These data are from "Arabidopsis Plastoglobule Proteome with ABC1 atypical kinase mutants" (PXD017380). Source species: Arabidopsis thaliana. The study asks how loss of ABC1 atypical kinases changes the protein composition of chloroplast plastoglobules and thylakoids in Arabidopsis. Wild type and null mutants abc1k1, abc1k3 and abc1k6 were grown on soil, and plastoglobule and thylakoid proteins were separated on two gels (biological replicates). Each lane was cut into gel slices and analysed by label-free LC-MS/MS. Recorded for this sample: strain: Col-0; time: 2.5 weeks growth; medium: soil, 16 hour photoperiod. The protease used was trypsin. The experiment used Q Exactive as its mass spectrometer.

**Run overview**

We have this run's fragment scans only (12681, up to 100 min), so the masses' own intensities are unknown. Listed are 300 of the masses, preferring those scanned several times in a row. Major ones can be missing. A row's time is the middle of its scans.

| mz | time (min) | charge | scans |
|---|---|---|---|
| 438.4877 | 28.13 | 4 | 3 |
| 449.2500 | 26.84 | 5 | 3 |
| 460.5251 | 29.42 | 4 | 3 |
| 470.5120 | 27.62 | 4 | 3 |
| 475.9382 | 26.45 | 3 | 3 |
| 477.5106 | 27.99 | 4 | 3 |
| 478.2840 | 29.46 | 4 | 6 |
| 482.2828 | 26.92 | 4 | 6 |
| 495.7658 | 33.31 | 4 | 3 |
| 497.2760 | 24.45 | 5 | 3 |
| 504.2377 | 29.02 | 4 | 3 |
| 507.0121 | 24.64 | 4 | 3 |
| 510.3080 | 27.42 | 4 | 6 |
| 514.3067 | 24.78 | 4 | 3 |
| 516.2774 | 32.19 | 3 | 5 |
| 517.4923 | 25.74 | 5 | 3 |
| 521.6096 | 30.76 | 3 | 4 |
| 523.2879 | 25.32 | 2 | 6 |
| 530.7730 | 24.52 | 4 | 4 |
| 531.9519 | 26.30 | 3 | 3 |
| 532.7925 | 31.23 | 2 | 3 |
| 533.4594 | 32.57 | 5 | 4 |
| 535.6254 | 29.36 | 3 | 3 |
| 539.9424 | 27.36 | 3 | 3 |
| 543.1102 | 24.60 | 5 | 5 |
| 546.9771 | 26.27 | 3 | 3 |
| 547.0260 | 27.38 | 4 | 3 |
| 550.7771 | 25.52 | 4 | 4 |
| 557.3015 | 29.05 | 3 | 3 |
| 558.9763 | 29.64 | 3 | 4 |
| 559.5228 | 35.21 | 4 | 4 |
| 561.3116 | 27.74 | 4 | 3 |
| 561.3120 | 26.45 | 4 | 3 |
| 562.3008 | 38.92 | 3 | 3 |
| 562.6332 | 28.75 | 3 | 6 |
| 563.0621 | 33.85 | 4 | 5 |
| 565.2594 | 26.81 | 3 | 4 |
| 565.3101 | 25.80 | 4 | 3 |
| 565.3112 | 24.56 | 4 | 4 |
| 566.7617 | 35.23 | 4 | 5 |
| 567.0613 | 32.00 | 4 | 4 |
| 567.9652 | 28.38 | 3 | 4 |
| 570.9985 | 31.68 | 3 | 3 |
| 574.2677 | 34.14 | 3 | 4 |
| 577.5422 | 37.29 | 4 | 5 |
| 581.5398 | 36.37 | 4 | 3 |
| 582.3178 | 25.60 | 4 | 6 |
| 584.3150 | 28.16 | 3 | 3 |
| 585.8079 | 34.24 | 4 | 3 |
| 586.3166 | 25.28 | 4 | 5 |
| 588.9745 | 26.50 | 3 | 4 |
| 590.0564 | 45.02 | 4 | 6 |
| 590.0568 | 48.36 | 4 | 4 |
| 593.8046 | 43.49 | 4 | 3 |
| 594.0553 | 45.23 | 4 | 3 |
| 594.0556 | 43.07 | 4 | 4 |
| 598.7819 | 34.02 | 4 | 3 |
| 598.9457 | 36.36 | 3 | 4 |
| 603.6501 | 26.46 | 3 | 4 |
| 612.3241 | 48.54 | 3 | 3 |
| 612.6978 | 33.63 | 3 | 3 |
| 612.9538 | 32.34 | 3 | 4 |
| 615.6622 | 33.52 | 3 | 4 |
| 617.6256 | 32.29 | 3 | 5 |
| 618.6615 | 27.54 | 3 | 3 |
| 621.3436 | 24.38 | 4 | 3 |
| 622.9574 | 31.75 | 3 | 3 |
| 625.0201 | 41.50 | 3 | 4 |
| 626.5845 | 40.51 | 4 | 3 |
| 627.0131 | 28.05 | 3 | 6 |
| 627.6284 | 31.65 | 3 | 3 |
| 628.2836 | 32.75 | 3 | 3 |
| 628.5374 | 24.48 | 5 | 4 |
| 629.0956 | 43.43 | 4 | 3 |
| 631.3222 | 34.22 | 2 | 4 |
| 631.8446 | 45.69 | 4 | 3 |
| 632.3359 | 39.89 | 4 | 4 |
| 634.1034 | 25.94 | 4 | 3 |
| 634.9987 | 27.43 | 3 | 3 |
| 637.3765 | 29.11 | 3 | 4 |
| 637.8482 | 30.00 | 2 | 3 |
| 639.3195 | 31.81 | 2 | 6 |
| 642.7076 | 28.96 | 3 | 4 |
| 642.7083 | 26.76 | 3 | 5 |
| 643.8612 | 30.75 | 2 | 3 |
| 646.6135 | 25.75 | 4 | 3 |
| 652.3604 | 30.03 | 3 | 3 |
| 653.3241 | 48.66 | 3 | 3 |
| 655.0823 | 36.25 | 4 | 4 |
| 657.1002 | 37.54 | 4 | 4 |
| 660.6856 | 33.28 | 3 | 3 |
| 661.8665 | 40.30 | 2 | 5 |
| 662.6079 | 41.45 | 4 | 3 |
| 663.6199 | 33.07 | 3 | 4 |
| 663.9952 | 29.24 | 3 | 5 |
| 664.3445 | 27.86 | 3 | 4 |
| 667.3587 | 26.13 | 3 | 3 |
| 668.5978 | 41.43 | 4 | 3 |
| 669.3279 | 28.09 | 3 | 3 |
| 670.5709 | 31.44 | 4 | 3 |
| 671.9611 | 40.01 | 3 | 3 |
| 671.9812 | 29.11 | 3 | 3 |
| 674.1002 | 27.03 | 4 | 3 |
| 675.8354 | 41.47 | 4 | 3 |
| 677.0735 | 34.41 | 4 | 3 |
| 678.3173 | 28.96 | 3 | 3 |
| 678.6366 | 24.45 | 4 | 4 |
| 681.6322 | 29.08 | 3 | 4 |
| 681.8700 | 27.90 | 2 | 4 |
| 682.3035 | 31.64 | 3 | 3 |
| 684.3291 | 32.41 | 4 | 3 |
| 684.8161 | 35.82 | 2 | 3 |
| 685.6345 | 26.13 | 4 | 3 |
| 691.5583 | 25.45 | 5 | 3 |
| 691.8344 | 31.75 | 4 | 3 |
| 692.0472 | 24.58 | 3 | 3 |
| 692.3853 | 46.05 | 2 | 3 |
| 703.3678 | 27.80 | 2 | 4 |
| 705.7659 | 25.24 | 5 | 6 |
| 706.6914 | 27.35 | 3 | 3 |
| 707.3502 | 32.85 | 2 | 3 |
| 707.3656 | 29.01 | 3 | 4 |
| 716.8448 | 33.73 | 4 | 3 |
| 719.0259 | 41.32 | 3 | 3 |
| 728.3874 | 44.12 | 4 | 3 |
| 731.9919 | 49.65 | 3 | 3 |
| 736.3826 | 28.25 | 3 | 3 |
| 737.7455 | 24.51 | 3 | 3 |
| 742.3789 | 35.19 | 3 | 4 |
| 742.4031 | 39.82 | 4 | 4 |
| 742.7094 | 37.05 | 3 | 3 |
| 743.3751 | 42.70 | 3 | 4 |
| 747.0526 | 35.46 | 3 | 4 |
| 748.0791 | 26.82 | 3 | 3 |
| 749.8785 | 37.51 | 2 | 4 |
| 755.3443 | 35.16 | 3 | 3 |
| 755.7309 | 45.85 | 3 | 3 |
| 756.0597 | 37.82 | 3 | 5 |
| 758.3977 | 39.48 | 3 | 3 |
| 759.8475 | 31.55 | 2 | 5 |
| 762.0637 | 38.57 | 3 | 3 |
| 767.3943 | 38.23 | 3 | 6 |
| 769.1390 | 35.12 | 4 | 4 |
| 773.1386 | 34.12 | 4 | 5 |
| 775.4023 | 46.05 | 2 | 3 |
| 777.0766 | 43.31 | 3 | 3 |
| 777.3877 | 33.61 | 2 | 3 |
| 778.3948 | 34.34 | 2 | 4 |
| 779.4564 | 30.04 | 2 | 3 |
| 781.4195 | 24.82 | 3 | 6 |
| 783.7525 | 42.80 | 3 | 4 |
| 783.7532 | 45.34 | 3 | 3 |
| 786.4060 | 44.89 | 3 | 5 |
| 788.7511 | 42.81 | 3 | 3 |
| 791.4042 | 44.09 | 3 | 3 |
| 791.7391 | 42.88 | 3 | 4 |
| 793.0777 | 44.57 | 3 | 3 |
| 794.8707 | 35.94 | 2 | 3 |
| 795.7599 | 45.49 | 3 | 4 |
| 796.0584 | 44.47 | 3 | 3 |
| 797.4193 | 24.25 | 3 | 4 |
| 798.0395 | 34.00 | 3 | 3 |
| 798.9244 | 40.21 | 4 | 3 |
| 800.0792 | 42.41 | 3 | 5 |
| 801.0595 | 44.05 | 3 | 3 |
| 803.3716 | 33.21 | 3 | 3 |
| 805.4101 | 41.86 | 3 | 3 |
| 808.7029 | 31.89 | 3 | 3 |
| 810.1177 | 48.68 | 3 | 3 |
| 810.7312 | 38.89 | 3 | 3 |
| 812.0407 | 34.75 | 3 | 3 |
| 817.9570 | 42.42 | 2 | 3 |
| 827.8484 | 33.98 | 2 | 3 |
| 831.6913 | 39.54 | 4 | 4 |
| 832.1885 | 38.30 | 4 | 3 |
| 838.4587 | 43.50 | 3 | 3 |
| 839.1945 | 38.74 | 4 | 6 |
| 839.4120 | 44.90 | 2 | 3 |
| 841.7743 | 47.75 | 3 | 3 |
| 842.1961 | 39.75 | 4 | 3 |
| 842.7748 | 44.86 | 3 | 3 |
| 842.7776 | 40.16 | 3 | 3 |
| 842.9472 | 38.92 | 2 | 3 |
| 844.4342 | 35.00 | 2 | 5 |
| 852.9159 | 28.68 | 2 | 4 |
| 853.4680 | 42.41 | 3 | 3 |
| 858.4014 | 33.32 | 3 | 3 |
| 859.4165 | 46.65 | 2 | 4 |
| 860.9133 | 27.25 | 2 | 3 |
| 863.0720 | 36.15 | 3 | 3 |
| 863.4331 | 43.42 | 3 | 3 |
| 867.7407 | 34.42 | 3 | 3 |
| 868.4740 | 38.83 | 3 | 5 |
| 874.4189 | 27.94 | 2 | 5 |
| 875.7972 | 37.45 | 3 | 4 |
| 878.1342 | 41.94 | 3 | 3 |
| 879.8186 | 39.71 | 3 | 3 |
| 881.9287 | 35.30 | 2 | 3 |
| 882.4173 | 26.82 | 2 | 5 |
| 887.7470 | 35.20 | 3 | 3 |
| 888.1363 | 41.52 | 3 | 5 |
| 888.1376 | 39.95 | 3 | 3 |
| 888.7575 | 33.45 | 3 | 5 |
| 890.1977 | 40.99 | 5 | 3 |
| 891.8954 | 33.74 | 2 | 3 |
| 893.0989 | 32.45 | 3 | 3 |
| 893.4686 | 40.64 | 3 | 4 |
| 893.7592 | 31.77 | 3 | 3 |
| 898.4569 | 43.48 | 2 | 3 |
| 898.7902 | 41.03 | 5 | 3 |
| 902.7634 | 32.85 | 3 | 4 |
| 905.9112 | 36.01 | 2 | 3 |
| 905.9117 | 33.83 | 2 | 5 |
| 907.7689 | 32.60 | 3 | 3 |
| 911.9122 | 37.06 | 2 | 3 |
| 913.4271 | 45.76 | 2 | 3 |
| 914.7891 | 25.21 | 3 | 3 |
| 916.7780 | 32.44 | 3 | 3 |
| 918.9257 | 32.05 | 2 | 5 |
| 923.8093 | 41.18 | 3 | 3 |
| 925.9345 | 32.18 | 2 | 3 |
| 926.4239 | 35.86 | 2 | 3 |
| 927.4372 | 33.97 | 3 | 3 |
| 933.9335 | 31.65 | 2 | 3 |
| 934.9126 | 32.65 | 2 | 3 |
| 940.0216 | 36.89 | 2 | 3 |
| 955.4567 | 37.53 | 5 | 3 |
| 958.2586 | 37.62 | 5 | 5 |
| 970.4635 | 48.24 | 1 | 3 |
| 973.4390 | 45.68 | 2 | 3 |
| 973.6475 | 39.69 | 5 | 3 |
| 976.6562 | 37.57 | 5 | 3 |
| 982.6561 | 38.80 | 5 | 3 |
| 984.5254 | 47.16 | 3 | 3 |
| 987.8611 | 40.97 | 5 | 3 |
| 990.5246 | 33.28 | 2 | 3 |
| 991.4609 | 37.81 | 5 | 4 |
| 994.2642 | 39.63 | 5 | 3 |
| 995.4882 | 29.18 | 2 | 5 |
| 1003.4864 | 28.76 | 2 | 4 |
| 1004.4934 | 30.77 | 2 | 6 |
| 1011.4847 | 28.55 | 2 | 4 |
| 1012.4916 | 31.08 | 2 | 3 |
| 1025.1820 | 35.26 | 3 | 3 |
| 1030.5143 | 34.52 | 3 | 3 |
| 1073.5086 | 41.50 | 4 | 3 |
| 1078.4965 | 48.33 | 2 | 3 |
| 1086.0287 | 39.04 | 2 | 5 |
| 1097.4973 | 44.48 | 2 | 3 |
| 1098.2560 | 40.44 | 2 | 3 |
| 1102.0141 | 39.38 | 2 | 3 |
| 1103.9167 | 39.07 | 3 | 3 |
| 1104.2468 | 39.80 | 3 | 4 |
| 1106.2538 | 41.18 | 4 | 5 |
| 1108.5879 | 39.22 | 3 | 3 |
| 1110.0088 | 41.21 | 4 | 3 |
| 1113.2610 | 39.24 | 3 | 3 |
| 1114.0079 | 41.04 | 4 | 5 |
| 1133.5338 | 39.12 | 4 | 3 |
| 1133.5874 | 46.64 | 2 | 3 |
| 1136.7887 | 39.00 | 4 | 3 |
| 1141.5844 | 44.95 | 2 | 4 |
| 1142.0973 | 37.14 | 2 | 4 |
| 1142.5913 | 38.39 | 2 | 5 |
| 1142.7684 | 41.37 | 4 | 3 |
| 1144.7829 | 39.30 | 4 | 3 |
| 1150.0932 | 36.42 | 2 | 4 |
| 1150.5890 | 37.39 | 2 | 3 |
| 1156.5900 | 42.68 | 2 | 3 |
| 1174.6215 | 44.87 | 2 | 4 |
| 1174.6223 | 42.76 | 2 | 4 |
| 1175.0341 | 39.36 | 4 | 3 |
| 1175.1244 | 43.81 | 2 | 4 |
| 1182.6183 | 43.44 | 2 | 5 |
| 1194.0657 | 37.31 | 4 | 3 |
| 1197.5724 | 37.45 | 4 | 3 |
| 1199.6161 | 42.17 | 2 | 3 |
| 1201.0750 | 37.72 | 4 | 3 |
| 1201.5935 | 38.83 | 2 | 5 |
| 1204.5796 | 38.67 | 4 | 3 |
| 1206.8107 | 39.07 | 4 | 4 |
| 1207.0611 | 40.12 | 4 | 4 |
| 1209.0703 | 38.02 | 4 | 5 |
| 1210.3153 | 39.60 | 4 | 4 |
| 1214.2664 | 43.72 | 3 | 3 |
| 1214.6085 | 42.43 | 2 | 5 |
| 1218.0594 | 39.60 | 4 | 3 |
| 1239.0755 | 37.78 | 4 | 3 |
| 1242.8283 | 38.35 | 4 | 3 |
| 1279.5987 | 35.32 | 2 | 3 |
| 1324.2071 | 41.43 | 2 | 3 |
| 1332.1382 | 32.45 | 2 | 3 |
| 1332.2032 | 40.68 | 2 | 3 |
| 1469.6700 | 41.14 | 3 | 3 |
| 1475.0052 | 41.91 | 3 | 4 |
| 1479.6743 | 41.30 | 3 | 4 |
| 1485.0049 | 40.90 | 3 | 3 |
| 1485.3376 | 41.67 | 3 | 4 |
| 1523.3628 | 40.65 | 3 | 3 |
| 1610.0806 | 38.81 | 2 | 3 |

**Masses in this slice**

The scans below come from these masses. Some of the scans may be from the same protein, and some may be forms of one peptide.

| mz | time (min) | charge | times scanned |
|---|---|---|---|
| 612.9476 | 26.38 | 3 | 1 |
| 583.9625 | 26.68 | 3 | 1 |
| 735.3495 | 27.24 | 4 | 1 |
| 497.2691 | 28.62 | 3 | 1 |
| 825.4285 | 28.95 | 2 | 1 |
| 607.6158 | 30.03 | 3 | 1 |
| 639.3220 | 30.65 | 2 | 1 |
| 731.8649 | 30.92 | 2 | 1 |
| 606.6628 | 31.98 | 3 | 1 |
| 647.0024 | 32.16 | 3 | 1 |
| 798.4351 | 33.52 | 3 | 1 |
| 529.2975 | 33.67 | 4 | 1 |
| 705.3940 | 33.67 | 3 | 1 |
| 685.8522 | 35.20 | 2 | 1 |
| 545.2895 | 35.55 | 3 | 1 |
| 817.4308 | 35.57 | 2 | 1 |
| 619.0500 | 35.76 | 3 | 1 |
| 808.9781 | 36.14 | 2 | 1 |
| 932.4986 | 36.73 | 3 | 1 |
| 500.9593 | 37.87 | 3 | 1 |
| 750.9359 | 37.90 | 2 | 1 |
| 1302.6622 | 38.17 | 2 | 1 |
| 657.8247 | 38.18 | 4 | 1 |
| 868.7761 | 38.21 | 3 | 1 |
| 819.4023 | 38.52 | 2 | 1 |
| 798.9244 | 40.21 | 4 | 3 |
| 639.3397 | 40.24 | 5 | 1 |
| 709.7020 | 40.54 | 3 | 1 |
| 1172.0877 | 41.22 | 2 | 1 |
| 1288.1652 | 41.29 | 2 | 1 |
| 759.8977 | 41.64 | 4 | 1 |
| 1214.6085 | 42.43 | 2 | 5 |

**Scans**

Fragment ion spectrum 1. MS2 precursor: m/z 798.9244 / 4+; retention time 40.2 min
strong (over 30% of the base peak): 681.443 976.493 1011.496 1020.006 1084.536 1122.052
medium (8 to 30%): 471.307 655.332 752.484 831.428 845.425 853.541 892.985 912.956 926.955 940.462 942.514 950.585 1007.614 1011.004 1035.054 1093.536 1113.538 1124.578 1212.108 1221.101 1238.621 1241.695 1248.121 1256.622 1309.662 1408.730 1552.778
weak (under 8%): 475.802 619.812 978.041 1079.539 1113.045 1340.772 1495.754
Assignment: ASFRDIYSALNAVSGHYVSFGPTAPIPAKR (high)
Protein: Photosystem II repair protein PSB27-H1, chloroplastic (PSB27-1, Q9LR64)
Annotation:
| m/z | ion |
|---|---|
| 471.307 | y4 |
| 475.802 | y9^2 |
| 619.812 | b11^2 |
| 655.332 | b12^2 |
| 681.443 | y6 |
| 752.484 | y7 |
| 845.425 | b16^2 |
| 853.541 | y8 |
| 892.985 | y17^2 |
| 926.955 | b17^2 |
| 940.462 | b8 |
| 942.514 | y18^2 |
| 950.585 | y9 |
| 976.493 | b18^2 |
| 978.041 | y19^2 |
| 1007.614 | y10 |
| 1011.004 | b19-18^2 |
| 1011.496 | b9 |
| 1020.006 | b19^2 |
| 1035.054 | y20^2 |
| 1084.536 | b20-18^2 |
| 1093.536 | b20^2 |
| 1113.045 | b21-18^2 |
| 1113.538 | b21-17^2 |
| 1122.052 | b21^2 |
| 1124.578 | b10 |
| 1212.108 | b23-18^2 |
| 1221.101 | b23^2 |
| 1238.621 | b11 |
| 1241.695 | y12 |
| 1248.121 | b24-17^2 |
| 1256.622 | b24^2 |
| 1309.662 | b12 |
| 1340.772 | y13 |
| 1408.730 | b13 |
| 1495.754 | b14 |
| 1552.778 | b15 |

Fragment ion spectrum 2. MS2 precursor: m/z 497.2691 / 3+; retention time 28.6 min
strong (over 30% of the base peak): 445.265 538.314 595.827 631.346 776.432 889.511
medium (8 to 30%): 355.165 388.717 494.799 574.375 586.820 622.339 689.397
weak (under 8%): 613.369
Assignment: EVADSVLSDKSALR (high)
Protein: PsbP domain-containing protein 5, chloroplastic (PPD5, P82715)
Annotation:
| m/z | ion |
|---|---|
| 388.717 | y7^2 |
| 445.265 | y8^2 |
| 494.799 | y9^2 |
| 538.314 | y10^2 |
| 574.375 | y5 |
| 586.820 | y11-18^2 |
| 595.827 | y11^2 |
| 622.339 | y12-18^2 |
| 631.346 | y12^2 |
| 689.397 | y6 |
| 776.432 | y7 |
| 889.511 | y8 |

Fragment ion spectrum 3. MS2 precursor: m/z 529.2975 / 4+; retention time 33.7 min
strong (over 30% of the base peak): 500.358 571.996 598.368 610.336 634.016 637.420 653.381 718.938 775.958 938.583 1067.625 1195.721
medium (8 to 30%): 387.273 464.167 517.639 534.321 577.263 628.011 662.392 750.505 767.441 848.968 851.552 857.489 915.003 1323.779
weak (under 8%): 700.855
Assignment: TLADYNIQKESTLHLVLR (low); alternatively TLADYNIQKESTLHLVIR (low)
Protein: Ubiquitin-ribosomal protein eL40z fusion protein (RPL40A, B9DHA6) (or a close relative)
Annotation, taking the likeliest candidate:
| m/z | ion |
|---|---|
| 387.273 | y3 |
| 500.358 | y4 |
| 517.639 | y13^3 |
| 534.321 | y9^2 |
| 571.996 | y14^3 |
| 598.368 | y10^2 |
| 610.336 | y15^3 |
| 634.016 | y16^3 |
| 637.420 | y5 |
| 662.392 | y11^2 |
| 718.938 | y12^2 |
| 750.505 | y6 |
| 767.441 | y13-17^2 |
| 775.958 | y13^2 |
| 851.552 | y7 |
| 857.489 | y14^2 |
| 915.003 | y15^2 |
| 938.583 | y8 |
| 1067.625 | y9 |
| 1195.721 | y10 |
| 1323.779 | y11 |

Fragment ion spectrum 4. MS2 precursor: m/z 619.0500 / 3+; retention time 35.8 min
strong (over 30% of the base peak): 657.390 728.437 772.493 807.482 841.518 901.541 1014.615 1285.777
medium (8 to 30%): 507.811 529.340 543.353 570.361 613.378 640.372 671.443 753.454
Assignment: KLSAAVSAILETKLSVPK (high)
Protein: hypothetical protein (AT9943_LOCUS18056, A0A7G2F4B9)
Annotation:
| m/z | ion |
|---|---|
| 507.811 | y9^2 |
| 543.353 | y5 |
| 570.361 | b6 |
| 613.378 | parent-17^3 |
| 640.372 | b7-17 |
| 657.390 | b7 |
| 671.443 | y6 |
| 728.437 | b8 |
| 772.493 | y7 |
| 807.482 | y16^2 |
| 841.518 | b9 |
| 901.541 | y8 |
| 1014.615 | y9 |
| 1285.777 | y12 |

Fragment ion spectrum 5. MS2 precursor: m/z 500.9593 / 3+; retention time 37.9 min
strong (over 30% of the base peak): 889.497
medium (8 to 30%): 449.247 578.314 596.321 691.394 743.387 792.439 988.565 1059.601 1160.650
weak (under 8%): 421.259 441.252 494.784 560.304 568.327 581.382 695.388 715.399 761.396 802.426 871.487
Assignment: LNITAVPTLHFFK (high)
Protein: Thioredoxin O1, mitochondrial (At2g35010, O64764)
Annotation:
| m/z | ion |
|---|---|
| 441.252 | y3 |
| 494.784 | y8^2 |
| 578.314 | y4 |
| 596.321 | internal PTLHF |
| 691.394 | y5 |
| 743.387 | internal PTLHFF |
| 792.439 | y6 |
| 871.487 | y7-18 |
| 889.497 | y7 |
| 988.565 | y8 |
| 1059.601 | y9 |
| 1160.650 | y10 |

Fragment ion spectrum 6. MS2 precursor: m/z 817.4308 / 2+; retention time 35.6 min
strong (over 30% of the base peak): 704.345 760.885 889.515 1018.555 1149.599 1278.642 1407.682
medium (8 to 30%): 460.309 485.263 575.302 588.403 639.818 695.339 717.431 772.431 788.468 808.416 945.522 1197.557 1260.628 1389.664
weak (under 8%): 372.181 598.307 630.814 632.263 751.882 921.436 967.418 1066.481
Assignment: ILEEMETAEKALTR (high)
Protein: Photosystem II repair protein PSB27-H1, chloroplastic (PSB27-1, Q9LR64)
Annotation:
| m/z | ion |
|---|---|
| 372.181 | internal LEE |
| 485.263 | b4 |
| 575.302 | y10^2 |
| 630.814 | y11-18^2 |
| 639.818 | y11^2 |
| 695.339 | y12-18^2 |
| 704.345 | y12^2 |
| 717.431 | y6 |
| 751.882 | y13-18^2 |
| 760.885 | y13^2 |
| 788.468 | y7 |
| 889.515 | y8 |
| 1018.555 | y9 |
| 1149.599 | y10 |
| 1260.628 | y11-18 |
| 1278.642 | y11 |
| 1389.664 | y12-18 |
| 1407.682 | y12 |

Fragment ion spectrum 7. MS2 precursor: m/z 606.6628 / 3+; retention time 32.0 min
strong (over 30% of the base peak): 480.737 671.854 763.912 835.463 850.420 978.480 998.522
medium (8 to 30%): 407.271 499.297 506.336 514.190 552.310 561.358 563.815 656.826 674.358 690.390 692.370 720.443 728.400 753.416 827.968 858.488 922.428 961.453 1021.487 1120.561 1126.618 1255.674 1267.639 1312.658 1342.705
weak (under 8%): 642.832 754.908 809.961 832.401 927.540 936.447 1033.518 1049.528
Assignment: YKALSEKYDDVVFLK (high)
Protein: Thioredoxin F1, chloroplastic (At3g02730, Q9XFH8)
Annotation:
| m/z | ion |
|---|---|
| 407.271 | y3 |
| 506.336 | y4 |
| 552.310 | y14^3 |
| 563.815 | y9^2 |
| 656.826 | b11^2 |
| 671.854 | y11^2 |
| 674.358 | b6-18 |
| 692.370 | b6 |
| 720.443 | y6 |
| 728.400 | y12^2 |
| 754.908 | y13-18^2 |
| 763.912 | y13^2 |
| 827.968 | y14^2 |
| 835.463 | y7 |
| 998.522 | y8 |
| 1126.618 | y9 |
| 1255.674 | y10 |
| 1312.658 | b11 |
| 1342.705 | y11 |

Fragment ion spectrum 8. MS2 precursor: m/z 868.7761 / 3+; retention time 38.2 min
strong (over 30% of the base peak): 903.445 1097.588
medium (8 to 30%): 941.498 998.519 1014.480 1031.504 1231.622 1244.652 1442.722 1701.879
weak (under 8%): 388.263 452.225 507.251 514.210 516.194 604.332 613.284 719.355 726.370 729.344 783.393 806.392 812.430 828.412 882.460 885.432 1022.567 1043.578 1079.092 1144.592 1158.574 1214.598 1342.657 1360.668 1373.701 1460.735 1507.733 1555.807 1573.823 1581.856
Assignment: SKPETGEVIGVFESLQPSDTDLGAK (high)
Protein: Oxygen-evolving enhancer protein 1-1, chloroplastic (PSBO1, P23321) (or a close relative)
Annotation:
| m/z | ion |
|---|---|
| 452.225 | y9^2 |
| 507.251 | y10-18^2 |
| 516.194 | internal PSDTD |
| 604.332 | y6 |
| 613.284 | internal PETGEV |
| 719.355 | y7 |
| 729.344 | b7 |
| 806.392 | y8 |
| 828.412 | b8 |
| 885.432 | y9-18 |
| 903.445 | y9 |
| 941.498 | b9 |
| 998.519 | b10 |
| 1014.480 | y10-17 |
| 1031.504 | y10 |
| 1097.588 | b11 |
| 1144.592 | y11 |
| 1214.598 | y12-17 |
| 1231.622 | y12 |
| 1244.652 | b12 |
| 1342.657 | y13-18 |
| 1360.668 | y13 |
| 1373.701 | b13 |
| 1442.722 | b14-18 |
| 1460.735 | b14 |
| 1507.733 | y14 |
| 1555.807 | b15-18 |
| 1573.823 | b15 |
| 1701.879 | b16 |

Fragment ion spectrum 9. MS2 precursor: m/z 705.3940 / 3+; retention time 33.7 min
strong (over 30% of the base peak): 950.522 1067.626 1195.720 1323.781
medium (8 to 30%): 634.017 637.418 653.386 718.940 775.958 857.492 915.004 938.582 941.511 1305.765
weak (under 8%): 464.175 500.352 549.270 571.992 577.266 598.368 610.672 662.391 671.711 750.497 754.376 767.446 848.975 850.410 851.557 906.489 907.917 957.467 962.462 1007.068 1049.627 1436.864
Assignment: TLADYNIQKESTLHLVLR (low); alternatively TLADYNIQKESTLHLVIR (low)
Protein: Ubiquitin-ribosomal protein eL40z fusion protein (RPL40A, B9DHA6) (or a close relative)
Annotation, taking the likeliest candidate:
| m/z | ion |
|---|---|
| 598.368 | y10^2 |
| 634.017 | y16^3 |
| 637.418 | y5 |
| 653.386 | y11-18^2 |
| 662.391 | y11^2 |
| 671.711 | y17^3 |
| 718.940 | y12^2 |
| 750.497 | y6 |
| 767.446 | y13-17^2 |
| 775.958 | y13^2 |
| 848.975 | y14-17^2 |
| 851.557 | y7 |
| 857.492 | y14^2 |
| 906.489 | y15-17^2 |
| 915.004 | y15^2 |
| 938.582 | y8 |
| 941.511 | y16-18^2 |
| 950.522 | y16^2 |
| 1007.068 | y17^2 |
| 1067.626 | y9 |
| 1195.720 | y10 |
| 1305.765 | y11-18 |
| 1323.781 | y11 |
| 1436.864 | y12 |

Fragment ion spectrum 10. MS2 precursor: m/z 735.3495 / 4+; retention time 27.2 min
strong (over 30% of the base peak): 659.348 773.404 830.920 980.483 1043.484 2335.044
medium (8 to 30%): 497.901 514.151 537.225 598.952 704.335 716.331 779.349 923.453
Assignment: AM(ox)KDAIEGM(ox)NGQDLDGRSITVNEAQSR (low)
Protein: Glycine-rich RNA-binding protein 7 (RBG7, Q03250), if the peptide is right
Annotation:
| m/z | ion |
|---|---|
| 659.348 | y12^2 |
| 704.335 | y6 |
| 773.404 | y14^2 |
| 830.920 | y15^2 |
| 923.453 | y17^2 |
| 980.483 | y18^2 |

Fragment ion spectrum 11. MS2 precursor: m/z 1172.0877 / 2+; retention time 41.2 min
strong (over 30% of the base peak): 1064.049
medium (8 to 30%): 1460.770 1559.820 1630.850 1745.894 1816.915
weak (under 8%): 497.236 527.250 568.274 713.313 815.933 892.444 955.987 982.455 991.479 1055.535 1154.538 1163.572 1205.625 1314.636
Assignment: TDPNVADAVAELREASNSWVAK (fairly high)
Protein: Photosystem II repair protein PSB27-H1, chloroplastic (PSB27-1, Q9LR64)
Annotation:
| m/z | ion |
|---|---|
| 497.236 | internal PNVAD |
| 527.250 | b5 |
| 568.274 | internal PNVADA |
| 713.313 | b7 |
| 815.933 | y15^2 |
| 991.479 | y9 |
| 1055.535 | y20-17^2 |
| 1064.049 | y20^2 |
| 1163.572 | parent-17^2 |
| 1460.770 | y13 |
| 1559.820 | y14 |
| 1630.850 | y15 |
| 1745.894 | y16 |
| 1816.915 | y17 |

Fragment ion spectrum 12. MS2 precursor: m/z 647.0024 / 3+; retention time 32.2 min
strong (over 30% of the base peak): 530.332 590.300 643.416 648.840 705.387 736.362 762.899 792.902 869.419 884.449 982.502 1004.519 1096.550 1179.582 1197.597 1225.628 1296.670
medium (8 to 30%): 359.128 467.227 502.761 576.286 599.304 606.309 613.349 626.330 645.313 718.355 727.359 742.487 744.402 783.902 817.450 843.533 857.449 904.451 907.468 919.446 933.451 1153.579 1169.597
Assignment: VAGWDLANDNDTLKLHR with an M+1 precursor (fairly high)
Protein: Pterin-4-alpha-carbinolamine dehydratase 2, mitochondrial (PDL2, Q6QJ72)
Annotation:
| m/z | ion |
|---|---|
| 648.840 | y11^2 |
| 705.387 | y12^2 |
| 762.899 | y13^2 |
| 884.449 | y15^2 |
| 1225.628 | y10 |
| 1296.670 | y11 |

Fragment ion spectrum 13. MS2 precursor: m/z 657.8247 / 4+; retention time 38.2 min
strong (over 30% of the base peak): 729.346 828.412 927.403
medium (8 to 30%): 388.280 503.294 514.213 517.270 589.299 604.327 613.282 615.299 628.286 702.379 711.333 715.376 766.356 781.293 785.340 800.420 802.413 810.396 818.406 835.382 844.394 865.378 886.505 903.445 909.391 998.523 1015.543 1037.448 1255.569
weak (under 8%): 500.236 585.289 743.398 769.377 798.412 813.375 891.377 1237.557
Assignment: SKPETGEVIGVFESLQPSDTDLGAK + an aluminium ion in place of three protons (+23.958 Da) (site open) (low)
Protein: Oxygen-evolving enhancer protein 1-1, chloroplastic (PSBO1, P23321) (or a close relative), if the peptide is right
Annotation:
| m/z | ion |
|---|---|
| 514.213 | internal PETGE |
| 613.282 | internal PETGEV |
| 628.286 | y6 |
| 711.333 | b7-18 |
| 729.346 | b7 |
| 766.356 | y14^2 |
| 800.420 | a8 |
| 810.396 | b8-18 |
| 828.412 | b8 |
| 835.382 | y16-18^2 |
| 844.394 | y16^2 |
| 909.391 | y9-18 |
| 927.403 | y9 |
| 998.523 | b10 |
| 1037.448 | y10-18 |
| 1237.557 | y12-18 |
| 1255.569 | y12 |

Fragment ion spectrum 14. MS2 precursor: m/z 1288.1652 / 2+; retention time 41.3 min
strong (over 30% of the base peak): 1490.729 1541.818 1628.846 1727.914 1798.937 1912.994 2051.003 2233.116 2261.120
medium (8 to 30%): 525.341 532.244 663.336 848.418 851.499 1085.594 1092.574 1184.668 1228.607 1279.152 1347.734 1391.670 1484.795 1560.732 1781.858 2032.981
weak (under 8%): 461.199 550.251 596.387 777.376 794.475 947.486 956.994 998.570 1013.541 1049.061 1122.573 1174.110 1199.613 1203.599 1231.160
Assignment: DIYSALNAVSGHYVSFGPTAPIPAK (high)
Protein: Photosystem II repair protein PSB27-H1, chloroplastic (PSB27-1, Q9LR64)
Annotation:
| m/z | ion |
|---|---|
| 461.199 | b4-18 |
| 525.341 | y5 |
| 532.244 | b5-18 |
| 550.251 | b5 |
| 596.387 | y6 |
| 663.336 | b6 |
| 777.376 | b7 |
| 794.475 | y8 |
| 848.418 | b8 |
| 851.499 | y9 |
| 947.486 | b9 |
| 956.994 | y19^2 |
| 998.570 | y10 |
| 1013.541 | y20^2 |
| 1049.061 | y21^2 |
| 1085.594 | y11 |
| 1092.574 | y22^2 |
| 1174.110 | y23^2 |
| 1184.668 | y12 |
| 1228.607 | b12 |
| 1279.152 | parent-18^2 |
| 1347.734 | y13 |
| 1391.670 | b13 |
| 1484.795 | y14 |
| 1490.729 | b14 |
| 1541.818 | y15 |
| 1560.732 | b15-17 |
| 1628.846 | y16 |
| 1727.914 | y17 |
| 1781.858 | b17 |
| 1798.937 | y18 |
| 1912.994 | y19 |
| 2032.981 | b20-18 |
| 2051.003 | b20 |
| 2261.120 | b22 |

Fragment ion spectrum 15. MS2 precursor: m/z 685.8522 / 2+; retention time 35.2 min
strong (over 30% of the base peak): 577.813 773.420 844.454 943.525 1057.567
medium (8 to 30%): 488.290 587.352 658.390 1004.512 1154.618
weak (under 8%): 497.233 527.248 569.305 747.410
Compared with scan 11, the neutral mass is about 972.47 Da lighter. The peaks in common include that scan's b5. Moved by the same mass, divided by the ion's charge: that scan's y14 to 587.352 (y5 here), y15 to 658.390 (y6 here), y16 to 773.420 (y7 here), y17 to 844.454 (y8 here), y20^2 to 577.813 (y11^2 here).
Assignment: TDPNVADAVAELR (high)
Protein: Photosystem II repair protein PSB27-H1, chloroplastic (PSB27-1, Q9LR64)
Annotation:
| m/z | ion |
|---|---|
| 497.233 | internal PNVAD |
| 527.248 | b5 |
| 569.305 | y11-17^2 |
| 577.813 | y11^2 |
| 587.352 | y5 |
| 658.390 | y6 |
| 773.420 | y7 |
| 844.454 | y8 |
| 943.525 | y9 |
| 1057.567 | y10 |
| 1154.618 | y11 |

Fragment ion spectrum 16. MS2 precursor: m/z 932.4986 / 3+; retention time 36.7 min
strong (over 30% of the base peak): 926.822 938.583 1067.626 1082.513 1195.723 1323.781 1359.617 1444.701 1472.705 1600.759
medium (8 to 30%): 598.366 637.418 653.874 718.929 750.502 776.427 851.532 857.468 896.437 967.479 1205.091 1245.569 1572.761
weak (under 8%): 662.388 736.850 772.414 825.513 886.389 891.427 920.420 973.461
Assignment: (pyro)-QLEDGRTLADYNIQKESTLHLVLR (low); alternatively (pyro)-QLEDGRTLADYNIQKESTLHLVIR (low)
Protein: Ubiquitin-ribosomal protein eL40z fusion protein (RPL40A, B9DHA6) (or a close relative)
Annotation, taking the likeliest candidate:
| m/z | ion |
|---|---|
| 598.366 | y10^2 |
| 637.418 | y5 |
| 653.874 | y11-17^2 |
| 662.388 | y11^2 |
| 718.929 | y12^2 |
| 736.850 | b13^2 |
| 750.502 | y6 |
| 851.532 | y7 |
| 896.437 | b8 |
| 926.822 | parent-17^3 |
| 938.583 | y8 |
| 967.479 | b9 |
| 1067.626 | y9 |
| 1082.513 | b10 |
| 1195.723 | y10 |
| 1205.091 | b21^2 |
| 1245.569 | b11 |
| 1323.781 | y11 |
| 1359.617 | b12 |
| 1444.701 | a13 |
| 1472.705 | b13 |
| 1572.761 | a14 |
| 1600.759 | b14 |

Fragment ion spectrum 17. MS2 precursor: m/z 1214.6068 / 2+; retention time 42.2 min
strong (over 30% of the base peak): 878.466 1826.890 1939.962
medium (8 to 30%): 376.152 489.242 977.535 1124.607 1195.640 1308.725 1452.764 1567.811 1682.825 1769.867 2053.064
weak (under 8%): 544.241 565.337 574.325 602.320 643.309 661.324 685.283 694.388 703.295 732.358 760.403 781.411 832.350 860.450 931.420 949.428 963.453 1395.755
Assignment: DPYILSDLNEPPKAVSENSSPR (low)
Protein: hypothetical protein (AT9943_LOCUS5065, A0A7G2E4H5), if the peptide is right
Annotation:
| m/z | ion |
|---|---|
| 376.152 | b3 |
| 574.325 | a5 |
| 602.320 | b5 |
| 1826.890 | y17 |
| 1939.962 | y18 |
| 2053.064 | y19 |

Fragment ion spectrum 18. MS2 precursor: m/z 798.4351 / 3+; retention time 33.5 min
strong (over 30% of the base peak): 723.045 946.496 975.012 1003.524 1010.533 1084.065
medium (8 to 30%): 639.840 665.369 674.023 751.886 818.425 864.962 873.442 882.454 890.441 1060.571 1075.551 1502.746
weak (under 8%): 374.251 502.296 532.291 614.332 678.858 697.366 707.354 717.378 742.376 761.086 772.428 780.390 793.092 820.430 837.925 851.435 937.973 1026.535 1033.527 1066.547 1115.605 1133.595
Assignment: LIFAGKQLEDGRTLADYNIQK (high)
Protein: Ubiquitin-ribosomal protein eL40z fusion protein (RPL40A, B9DHA6) (or a close relative)
Annotation:
| m/z | ion |
|---|---|
| 374.251 | b3 |
| 502.296 | b5 |
| 639.840 | y11^2 |
| 665.369 | y5 |
| 674.023 | y18^3 |
| 697.366 | y12^2 |
| 723.045 | y19^3 |
| 780.390 | y6 |
| 818.425 | y14^2 |
| 851.435 | y7 |
| 864.962 | b16^2 |
| 873.442 | y15-18^2 |
| 882.454 | y15^2 |
| 937.973 | b17-17^2 |
| 946.496 | b17^2 |
| 975.012 | y17^2 |
| 1003.524 | b18^2 |
| 1010.533 | y18^2 |
| 1075.551 | y19-17^2 |
| 1084.065 | y19^2 |
| 1115.605 | b10 |

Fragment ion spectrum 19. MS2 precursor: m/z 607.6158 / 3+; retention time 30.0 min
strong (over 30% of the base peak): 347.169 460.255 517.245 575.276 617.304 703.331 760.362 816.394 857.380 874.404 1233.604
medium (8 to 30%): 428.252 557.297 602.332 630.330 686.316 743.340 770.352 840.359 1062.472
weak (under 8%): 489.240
Assignment: AMKDAIEGMNGQDLDGR (high)
Protein: Glycine-rich RNA-binding protein 7 (RBG7, Q03250)
Annotation:
| m/z | ion |
|---|---|
| 347.169 | y3 |
| 428.252 | internal KDAI |
| 460.255 | y4 |
| 517.245 | b5 |
| 575.276 | y5 |
| 602.332 | a6 |
| 630.330 | b6 |
| 686.316 | y6-17 |
| 703.331 | y6 |
| 743.340 | y7-17 |
| 760.362 | y7 |
| 816.394 | b8 |
| 857.380 | y8-17 |
| 874.404 | y8 |
| 1062.472 | y10 |

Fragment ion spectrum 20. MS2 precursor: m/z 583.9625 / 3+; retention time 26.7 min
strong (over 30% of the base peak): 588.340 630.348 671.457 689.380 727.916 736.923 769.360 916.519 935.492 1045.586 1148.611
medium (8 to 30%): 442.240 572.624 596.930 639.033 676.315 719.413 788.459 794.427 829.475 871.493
Assignment: no peptide assigned

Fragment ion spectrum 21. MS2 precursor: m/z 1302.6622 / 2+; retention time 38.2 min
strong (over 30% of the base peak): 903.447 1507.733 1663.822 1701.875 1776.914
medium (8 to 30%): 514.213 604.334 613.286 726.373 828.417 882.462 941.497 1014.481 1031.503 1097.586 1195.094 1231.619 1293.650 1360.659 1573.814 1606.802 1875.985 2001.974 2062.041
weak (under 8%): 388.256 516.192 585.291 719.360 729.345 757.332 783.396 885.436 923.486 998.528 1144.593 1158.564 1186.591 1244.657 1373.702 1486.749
The same neutral mass as scan 8, at another charge and at about the same time. Shared peaks include that scan's y6, y7, y9, y10, y11, y12, y13 and y14.
Assignment: SKPETGEVIGVFESLQPSDTDLGAK (high)
Protein: Oxygen-evolving enhancer protein 1-1, chloroplastic (PSBO1, P23321) (or a close relative)
Annotation:
| m/z | ion |
|---|---|
| 388.256 | y4 |
| 514.213 | internal PETGE |
| 516.192 | internal PSDTD |
| 604.334 | y6 |
| 613.286 | internal PETGEV |
| 719.360 | y7 |
| 729.345 | b7 |
| 828.417 | b8 |
| 885.436 | y9-18 |
| 903.447 | y9 |
| 923.486 | b9-18 |
| 941.497 | b9 |
| 998.528 | b10 |
| 1014.481 | y10-17 |
| 1031.503 | y10 |
| 1097.586 | b11 |
| 1144.593 | y11 |
| 1186.591 | y23-17^2 |
| 1195.094 | y23^2 |
| 1231.619 | y12 |
| 1244.657 | b12 |
| 1293.650 | parent-18^2 |
| 1360.659 | y13 |
| 1373.702 | b13 |
| 1507.733 | y14 |
| 1573.814 | b15 |
| 1606.802 | y15 |
| 1663.822 | y16 |
| 1701.875 | b16 |
| 1776.914 | y17 |
| 1875.985 | y18 |
| 2062.041 | y20 |

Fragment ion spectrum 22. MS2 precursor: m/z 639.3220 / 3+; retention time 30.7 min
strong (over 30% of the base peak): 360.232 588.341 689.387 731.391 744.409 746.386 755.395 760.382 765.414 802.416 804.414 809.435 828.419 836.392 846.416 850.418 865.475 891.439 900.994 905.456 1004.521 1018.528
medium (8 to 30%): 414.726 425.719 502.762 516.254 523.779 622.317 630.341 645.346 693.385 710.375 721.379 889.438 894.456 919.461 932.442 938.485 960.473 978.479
Assignment: KTITLEVESSDTIDNVK plus an aluminium ion in place of three protons (+23.958 Da), site not determined (low)
Protein: Ubiquitin-ribosomal protein eL40z fusion protein (RPL40A, B9DHA6) (or a close relative), if the peptide is right
Annotation:
| m/z | ion |
|---|---|
| 360.232 | y3 |
| 588.341 | y5 |
| 689.387 | y6 |
| 710.375 | b6 |
| 804.414 | y7 |
| 809.435 | b7 |
| 891.439 | y8 |
| 938.485 | b8 |
| 960.473 | y9-18 |
| 978.479 | y9 |

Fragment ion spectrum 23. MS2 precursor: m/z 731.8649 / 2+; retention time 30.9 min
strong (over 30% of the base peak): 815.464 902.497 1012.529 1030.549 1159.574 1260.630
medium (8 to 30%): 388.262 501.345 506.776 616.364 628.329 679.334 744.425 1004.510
Assignment: AMTEQSAQDLLQK (high)
Protein: Pterin-4-alpha-carbinolamine dehydratase 2, mitochondrial (PDL2, Q6QJ72)
Annotation:
| m/z | ion |
|---|---|
| 388.262 | y3 |
| 501.345 | y4 |
| 506.776 | y9-18^2 |
| 616.364 | y5 |
| 744.425 | y6 |
| 815.464 | y7 |
| 902.497 | y8 |
| 1012.529 | y9-18 |
| 1030.549 | y9 |
| 1159.574 | y10 |
| 1260.630 | y11 |

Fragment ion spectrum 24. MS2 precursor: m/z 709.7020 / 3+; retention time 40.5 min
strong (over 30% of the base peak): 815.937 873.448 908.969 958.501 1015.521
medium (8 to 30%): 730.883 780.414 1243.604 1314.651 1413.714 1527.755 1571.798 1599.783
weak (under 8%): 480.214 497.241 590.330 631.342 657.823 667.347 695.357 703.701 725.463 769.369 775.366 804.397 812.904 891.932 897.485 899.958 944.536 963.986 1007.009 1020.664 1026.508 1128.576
Assignment: PNVADAVAELREASNSWVAK (high)
Protein: Photosystem II repair protein PSB27-H1, chloroplastic (PSB27-1, Q9LR64)
Annotation:
| m/z | ion |
|---|---|
| 480.214 | b5-17 |
| 497.241 | b5 |
| 590.330 | y5 |
| 667.347 | b7 |
| 695.357 | y12^2 |
| 703.701 | parent-18^3 |
| 730.883 | y13^2 |
| 780.414 | y14^2 |
| 804.397 | b16-17^2 |
| 812.904 | b16^2 |
| 815.937 | y15^2 |
| 873.448 | y16^2 |
| 899.958 | y17-18^2 |
| 908.969 | y17^2 |
| 958.501 | y18^2 |
| 1007.009 | y19-17^2 |
| 1015.521 | y19^2 |

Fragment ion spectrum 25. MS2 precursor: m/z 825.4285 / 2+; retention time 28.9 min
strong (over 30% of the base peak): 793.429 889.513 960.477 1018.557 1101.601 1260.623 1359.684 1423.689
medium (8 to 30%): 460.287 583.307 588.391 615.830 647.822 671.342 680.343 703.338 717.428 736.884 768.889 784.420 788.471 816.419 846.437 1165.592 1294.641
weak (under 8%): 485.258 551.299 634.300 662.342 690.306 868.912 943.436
Against scan 6, this peptide measures about 16.00 Da heavier. Shared peaks include scan 6's b4, y6, y7, y8 and y9. Moved by the same mass, divided by the ion's charge: that scan's y10 to 1165.592, y10^2 to 583.307, y11 to 1294.641, y11^2 to 647.822, y12 to 1423.689.
Assignment: ILEEM(ox)ETAEKALTR (high)
Protein: Photosystem II repair protein PSB27-H1, chloroplastic (PSB27-1, Q9LR64)
Annotation:
| m/z | ion |
|---|---|
| 460.287 | y4 |
| 485.258 | b4 |
| 551.299 | y10-64^2 |
| 583.307 | y10^2 |
| 588.391 | y5 |
| 647.822 | y11^2 |
| 703.338 | y12-18^2 |
| 717.428 | y6 |
| 736.884 | y13-64^2 |
| 768.889 | y13^2 |
| 788.471 | y7 |
| 793.429 | parent-64^2 |
| 816.419 | parent-18^2 |
| 889.513 | y8 |
| 1018.557 | y9 |
| 1101.601 | y10-64 |
| 1165.592 | y10 |
| 1294.641 | y11 |
| 1359.684 | y12-64 |
| 1423.689 | y12 |

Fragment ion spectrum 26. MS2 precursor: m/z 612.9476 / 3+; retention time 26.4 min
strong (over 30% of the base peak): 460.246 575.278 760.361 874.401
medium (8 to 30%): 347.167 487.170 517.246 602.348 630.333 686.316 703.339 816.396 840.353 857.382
Relative to scan 19, the neutral mass is about 16.00 Da heavier. Recurring here: that scan's b6, b8, y3, y4, y5, y6, y7 and y8.
Assignment: AMKDAIEGM(ox)NGQDLDGR (high)
Protein: Glycine-rich RNA-binding protein 7 (RBG7, Q03250)
Annotation:
| m/z | ion |
|---|---|
| 347.167 | y3 |
| 460.246 | y4 |
| 517.246 | b5 |
| 575.278 | y5 |
| 630.333 | b6 |
| 686.316 | y6-17 |
| 703.339 | y6 |
| 760.361 | y7 |
| 816.396 | b8 |
| 857.382 | y8-17 |
| 874.401 | y8 |

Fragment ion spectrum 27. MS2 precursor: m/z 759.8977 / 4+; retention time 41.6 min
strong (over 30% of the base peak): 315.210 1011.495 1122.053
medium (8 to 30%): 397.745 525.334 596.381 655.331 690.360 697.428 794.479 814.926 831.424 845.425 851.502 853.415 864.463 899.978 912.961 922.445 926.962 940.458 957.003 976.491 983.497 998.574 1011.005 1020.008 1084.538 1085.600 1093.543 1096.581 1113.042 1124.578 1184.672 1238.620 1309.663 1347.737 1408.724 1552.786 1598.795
Relative to scan 1, this peptide measures about 156.11 Da lighter. Shared peaks include that scan's b13, b15, b16^2, b17^2, b18^2, b19^2, b20^2 and b21^2. Shifted by that mass, divided by the ion's charge: that scan's y7 to 596.381 (y6 here), y8 to 697.428 (y7 here), y9 to 794.479 (y8 here), y9^2 to 397.745 (y8^2 here), y10 to 851.502 (y9 here).
Assignment: ASFRDIYSALNAVSGHYVSFGPTAPIPAK (high)
Protein: Photosystem II repair protein PSB27-H1, chloroplastic (PSB27-1, Q9LR64)
Annotation:
| m/z | ion |
|---|---|
| 397.745 | y8^2 |
| 596.381 | y6 |
| 655.331 | b12^2 |
| 690.360 | b6 |
| 697.428 | y7 |
| 794.479 | y8 |
| 814.926 | y16^2 |
| 845.425 | b16^2 |
| 851.502 | y9 |
| 853.415 | b7 |
| 864.463 | y17^2 |
| 899.978 | y18^2 |
| 922.445 | b8-18 |
| 926.962 | b17^2 |
| 940.458 | b8 |
| 957.003 | y19^2 |
| 976.491 | b18^2 |
| 983.497 | a9 |
| 998.574 | y10 |
| 1011.005 | b19-18^2 |
| 1011.495 | b9 |
| 1020.008 | b19^2 |
| 1084.538 | b20-18^2 |
| 1085.600 | y11 |
| 1093.543 | b20^2 |
| 1096.581 | a10 |
| 1113.042 | b21-18^2 |
| 1122.053 | b21^2 |
| 1124.578 | b10 |
| 1184.672 | y12 |
| 1238.620 | b11 |
| 1309.663 | b12 |
| 1347.737 | y13 |
| 1408.724 | b13 |
| 1552.786 | b15 |

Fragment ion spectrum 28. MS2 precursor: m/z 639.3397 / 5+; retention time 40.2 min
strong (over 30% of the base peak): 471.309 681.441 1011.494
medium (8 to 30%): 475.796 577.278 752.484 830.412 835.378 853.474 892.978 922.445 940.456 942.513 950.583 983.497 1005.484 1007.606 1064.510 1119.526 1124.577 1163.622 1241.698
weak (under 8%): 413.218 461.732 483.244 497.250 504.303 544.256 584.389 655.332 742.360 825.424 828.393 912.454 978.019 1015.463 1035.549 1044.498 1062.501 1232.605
The same neutral mass as scan 1, in a different charge state and at about the same time. Shared peaks include that scan's y7, y9, y9^2, y10, y12, y17^2, y18^2 and y19^2.
Assignment: ASFRDIYSALNAVSGHYVSFGPTAPIPAKR (fairly high)
Protein: Photosystem II repair protein PSB27-H1, chloroplastic (PSB27-1, Q9LR64)
Annotation:
| m/z | ion |
|---|---|
| 461.732 | b8-18^2 |
| 471.309 | y4 |
| 475.796 | y9^2 |
| 497.250 | b9-18^2 |
| 504.303 | y10^2 |
| 577.278 | b5 |
| 584.389 | y5 |
| 655.332 | b12^2 |
| 681.441 | y6 |
| 752.484 | y7 |
| 892.978 | y17^2 |
| 912.454 | a8 |
| 922.445 | b8-18 |
| 940.456 | b8 |
| 942.513 | y18^2 |
| 950.583 | y9 |
| 978.019 | y19^2 |
| 983.497 | a9 |
| 1007.606 | y10 |
| 1011.494 | b9 |
| 1124.577 | b10 |
| 1241.698 | y12 |

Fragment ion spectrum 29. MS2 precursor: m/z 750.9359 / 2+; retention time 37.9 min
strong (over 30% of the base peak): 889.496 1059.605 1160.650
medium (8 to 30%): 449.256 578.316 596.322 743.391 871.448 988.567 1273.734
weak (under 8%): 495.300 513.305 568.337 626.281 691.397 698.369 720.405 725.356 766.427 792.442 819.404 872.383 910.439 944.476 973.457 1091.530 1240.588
The same neutral mass as scan 5, at another charge and at about the same time. Shared peaks include scan 5's y4, y5, y6, y7, y8, y9 and y10.
Assignment: LNITAVPTLHFFK (high)
Protein: Thioredoxin O1, mitochondrial (At2g35010, O64764)
Annotation:
| m/z | ion |
|---|---|
| 449.256 | internal PTLH |
| 513.305 | b5 |
| 578.316 | y4 |
| 596.322 | internal PTLHF |
| 691.397 | y5 |
| 743.391 | internal PTLHFF |
| 792.442 | y6 |
| 889.496 | y7 |
| 988.567 | y8 |
| 1059.605 | y9 |
| 1160.650 | y10 |
| 1273.734 | y11 |

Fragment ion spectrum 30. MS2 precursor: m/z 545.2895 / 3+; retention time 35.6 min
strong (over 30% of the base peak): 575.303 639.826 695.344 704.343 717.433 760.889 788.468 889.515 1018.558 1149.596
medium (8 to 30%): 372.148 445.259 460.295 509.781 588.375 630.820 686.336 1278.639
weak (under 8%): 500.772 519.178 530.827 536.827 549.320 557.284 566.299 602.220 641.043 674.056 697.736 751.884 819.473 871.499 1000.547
The same neutral mass as scan 6, at another charge and at about the same time. The peaks in common include scan 6's y8, y9, y10, y10^2, y11, y11^2, y12^2 and y13^2.
Assignment: ILEEMETAEKALTR (high)
Protein: Photosystem II repair protein PSB27-H1, chloroplastic (PSB27-1, Q9LR64)
Annotation:
| m/z | ion |
|---|---|
| 445.259 | y8^2 |
| 460.295 | y4 |
| 500.772 | y9-18^2 |
| 509.781 | y9^2 |
| 519.178 | internal EEME |
| 566.299 | y10-18^2 |
| 575.303 | y10^2 |
| 630.820 | y11-18^2 |
| 639.826 | y11^2 |
| 695.344 | y12-18^2 |
| 704.343 | y12^2 |
| 717.433 | y6 |
| 751.884 | y13-18^2 |
| 760.889 | y13^2 |
| 788.468 | y7 |
| 871.499 | y8-18 |
| 889.515 | y8 |
| 1000.547 | y9-18 |
| 1018.558 | y9 |
| 1149.596 | y10 |
| 1278.639 | y11 |

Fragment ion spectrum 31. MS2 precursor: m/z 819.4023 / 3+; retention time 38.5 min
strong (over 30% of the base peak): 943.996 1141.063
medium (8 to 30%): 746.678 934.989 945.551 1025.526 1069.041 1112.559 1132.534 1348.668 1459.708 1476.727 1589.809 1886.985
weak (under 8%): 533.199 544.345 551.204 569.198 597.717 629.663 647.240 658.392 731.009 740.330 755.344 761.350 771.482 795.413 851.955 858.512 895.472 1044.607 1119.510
Assignment: YQDM(ox)VFLKLDC(cam)NQDNKPLAK (very low)
Annotation:
| m/z | ion |
|---|---|
| 1025.526 | y17^2 |

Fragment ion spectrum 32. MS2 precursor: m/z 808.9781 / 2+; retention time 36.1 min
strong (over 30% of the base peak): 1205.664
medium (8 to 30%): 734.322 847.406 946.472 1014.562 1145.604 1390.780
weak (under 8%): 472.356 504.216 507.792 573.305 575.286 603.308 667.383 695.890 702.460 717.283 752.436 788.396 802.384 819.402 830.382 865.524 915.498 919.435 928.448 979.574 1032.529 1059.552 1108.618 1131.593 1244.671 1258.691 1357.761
Assignment: IIGKPENYVMIVLK (high)
Protein: hypothetical protein (AT9943_LOCUS18056, A0A7G2F4B9)
Annotation:
| m/z | ion |
|---|---|
| 472.356 | y4 |
| 507.792 | b9^2 |
| 573.305 | b10^2 |
| 667.383 | y11^2 |
| 695.890 | y12^2 |
| 702.460 | y6 |
| 734.322 | internal PENYVM |
| 752.436 | b7 |
| 865.524 | y7 |
| 915.498 | b8 |
| 979.574 | y8 |
| 1014.562 | b9 |
| 1108.618 | y9 |
| 1145.604 | b10 |
| 1205.664 | y10 |
| 1258.691 | b11 |
| 1357.761 | b12 |
| 1390.780 | y12 |

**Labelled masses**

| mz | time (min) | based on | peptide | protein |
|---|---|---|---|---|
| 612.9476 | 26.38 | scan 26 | AMKDAIEGM(ox)NGQDLDGR | RBG7 |
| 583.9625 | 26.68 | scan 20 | unknown | - |
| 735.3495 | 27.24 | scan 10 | AM(ox)KDAIEGM(ox)NGQDLDGRSITVNEAQSR (uncertain) | RBG7, if the peptide is right |
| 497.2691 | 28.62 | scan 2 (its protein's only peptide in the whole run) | EVADSVLSDKSALR | PPD5 (rests on one peptide) |
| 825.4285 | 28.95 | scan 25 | ILEEM(ox)ETAEKALTR | PSB27-1 |
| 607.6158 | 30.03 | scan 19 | AMKDAIEGMNGQDLDGR | RBG7 |
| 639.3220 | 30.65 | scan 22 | KTITLEVESSDTIDNVK plus an aluminium ion in place of three protons (+23.958 Da), site not determined (only a guess) | RPL40A (or a close relative), if the peptide is right |
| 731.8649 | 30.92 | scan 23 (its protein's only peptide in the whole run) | AMTEQSAQDLLQK | PDL2 (rests on one peptide) |
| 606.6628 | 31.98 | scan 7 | YKALSEKYDDVVFLK | At3g02730 |
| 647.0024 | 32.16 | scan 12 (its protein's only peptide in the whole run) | VAGWDLANDNDTLKLHR with an M+1 precursor | PDL2 (rests on one peptide) |
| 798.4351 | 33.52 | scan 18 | LIFAGKQLEDGRTLADYNIQK | RPL40A (or a close relative) |
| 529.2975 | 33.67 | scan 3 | TLADYNIQKESTLHLVLR (I or L uncertain) | RPL40A (or a close relative) |
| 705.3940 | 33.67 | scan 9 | TLADYNIQKESTLHLVLR (I or L uncertain) | RPL40A (or a close relative) |
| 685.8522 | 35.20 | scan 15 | TDPNVADAVAELR | PSB27-1 |
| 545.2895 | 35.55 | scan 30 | ILEEMETAEKALTR | PSB27-1 |
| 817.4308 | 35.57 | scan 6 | ILEEMETAEKALTR | PSB27-1 |
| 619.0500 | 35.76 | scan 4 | KLSAAVSAILETKLSVPK | hypothetical protein (A0A7G2F4B9) |
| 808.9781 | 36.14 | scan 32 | IIGKPENYVMIVLK | hypothetical protein (A0A7G2F4B9) |
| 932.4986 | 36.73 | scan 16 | (pyro)-QLEDGRTLADYNIQKESTLHLVLR (I or L uncertain) | RPL40A (or a close relative) |
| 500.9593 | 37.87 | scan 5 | LNITAVPTLHFFK | At2g35010 |
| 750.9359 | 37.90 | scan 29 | LNITAVPTLHFFK | At2g35010 |
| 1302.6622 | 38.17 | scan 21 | SKPETGEVIGVFESLQPSDTDLGAK | PSBO1 (or a close relative) |
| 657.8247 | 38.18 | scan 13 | SKPETGEVIGVFESLQPSDTDLGAK + an aluminium ion in place of three protons (+23.958 Da) (site open) (only a guess) | PSBO1 (or a close relative), if the peptide is right |
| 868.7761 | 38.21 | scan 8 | SKPETGEVIGVFESLQPSDTDLGAK | PSBO1 (or a close relative) |
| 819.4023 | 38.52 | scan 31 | YQDM(ox)VFLKLDC(cam)NQDNKPLAK (only a guess) | - |
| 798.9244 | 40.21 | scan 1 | ASFRDIYSALNAVSGHYVSFGPTAPIPAKR | PSB27-1 |
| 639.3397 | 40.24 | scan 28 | ASFRDIYSALNAVSGHYVSFGPTAPIPAKR | PSB27-1 |
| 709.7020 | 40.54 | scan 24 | PNVADAVAELREASNSWVAK | PSB27-1 |
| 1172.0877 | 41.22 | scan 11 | TDPNVADAVAELREASNSWVAK | PSB27-1 |
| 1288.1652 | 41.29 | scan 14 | DIYSALNAVSGHYVSFGPTAPIPAK | PSB27-1 |
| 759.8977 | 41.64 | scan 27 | ASFRDIYSALNAVSGHYVSFGPTAPIPAK | PSB27-1 |
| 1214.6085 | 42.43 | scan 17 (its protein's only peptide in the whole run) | DPYILSDLNEPPKAVSENSSPR (uncertain) | hypothetical protein (A0A7G2E4H5), if the peptide is right (rests on one peptide) |

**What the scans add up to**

- Scans 1, 6, 11, 14, 15, 24, 25, 27, 28 and 30: 7 peptides of Photosystem II repair protein PSB27-H1, chloroplastic (PSB27-1, Q9LR64). These scans cover residues 94-115, 126-155 and 159-172 of its 174 residues.
- Scans 3, 9, 16 and 18: 3 peptides of Ubiquitin-ribosomal protein eL40z fusion protein (RPL40A, B9DHA6). These scans cover residues 43-72 of its 128 residues. Each could also come from a close relative. Scan 22 may belong here too.
- Scans 4 and 32: 2 peptides of hypothetical protein (AT9943_LOCUS18056, A0A7G2F4B9). These scans cover residues 625-638 and 670-687 of its 709 residues.
- Scans 12 and 23: 2 peptides of Pterin-4-alpha-carbinolamine dehydratase 2, mitochondrial (PDL2, Q6QJ72). These scans cover residues 81-110 of its 187 residues.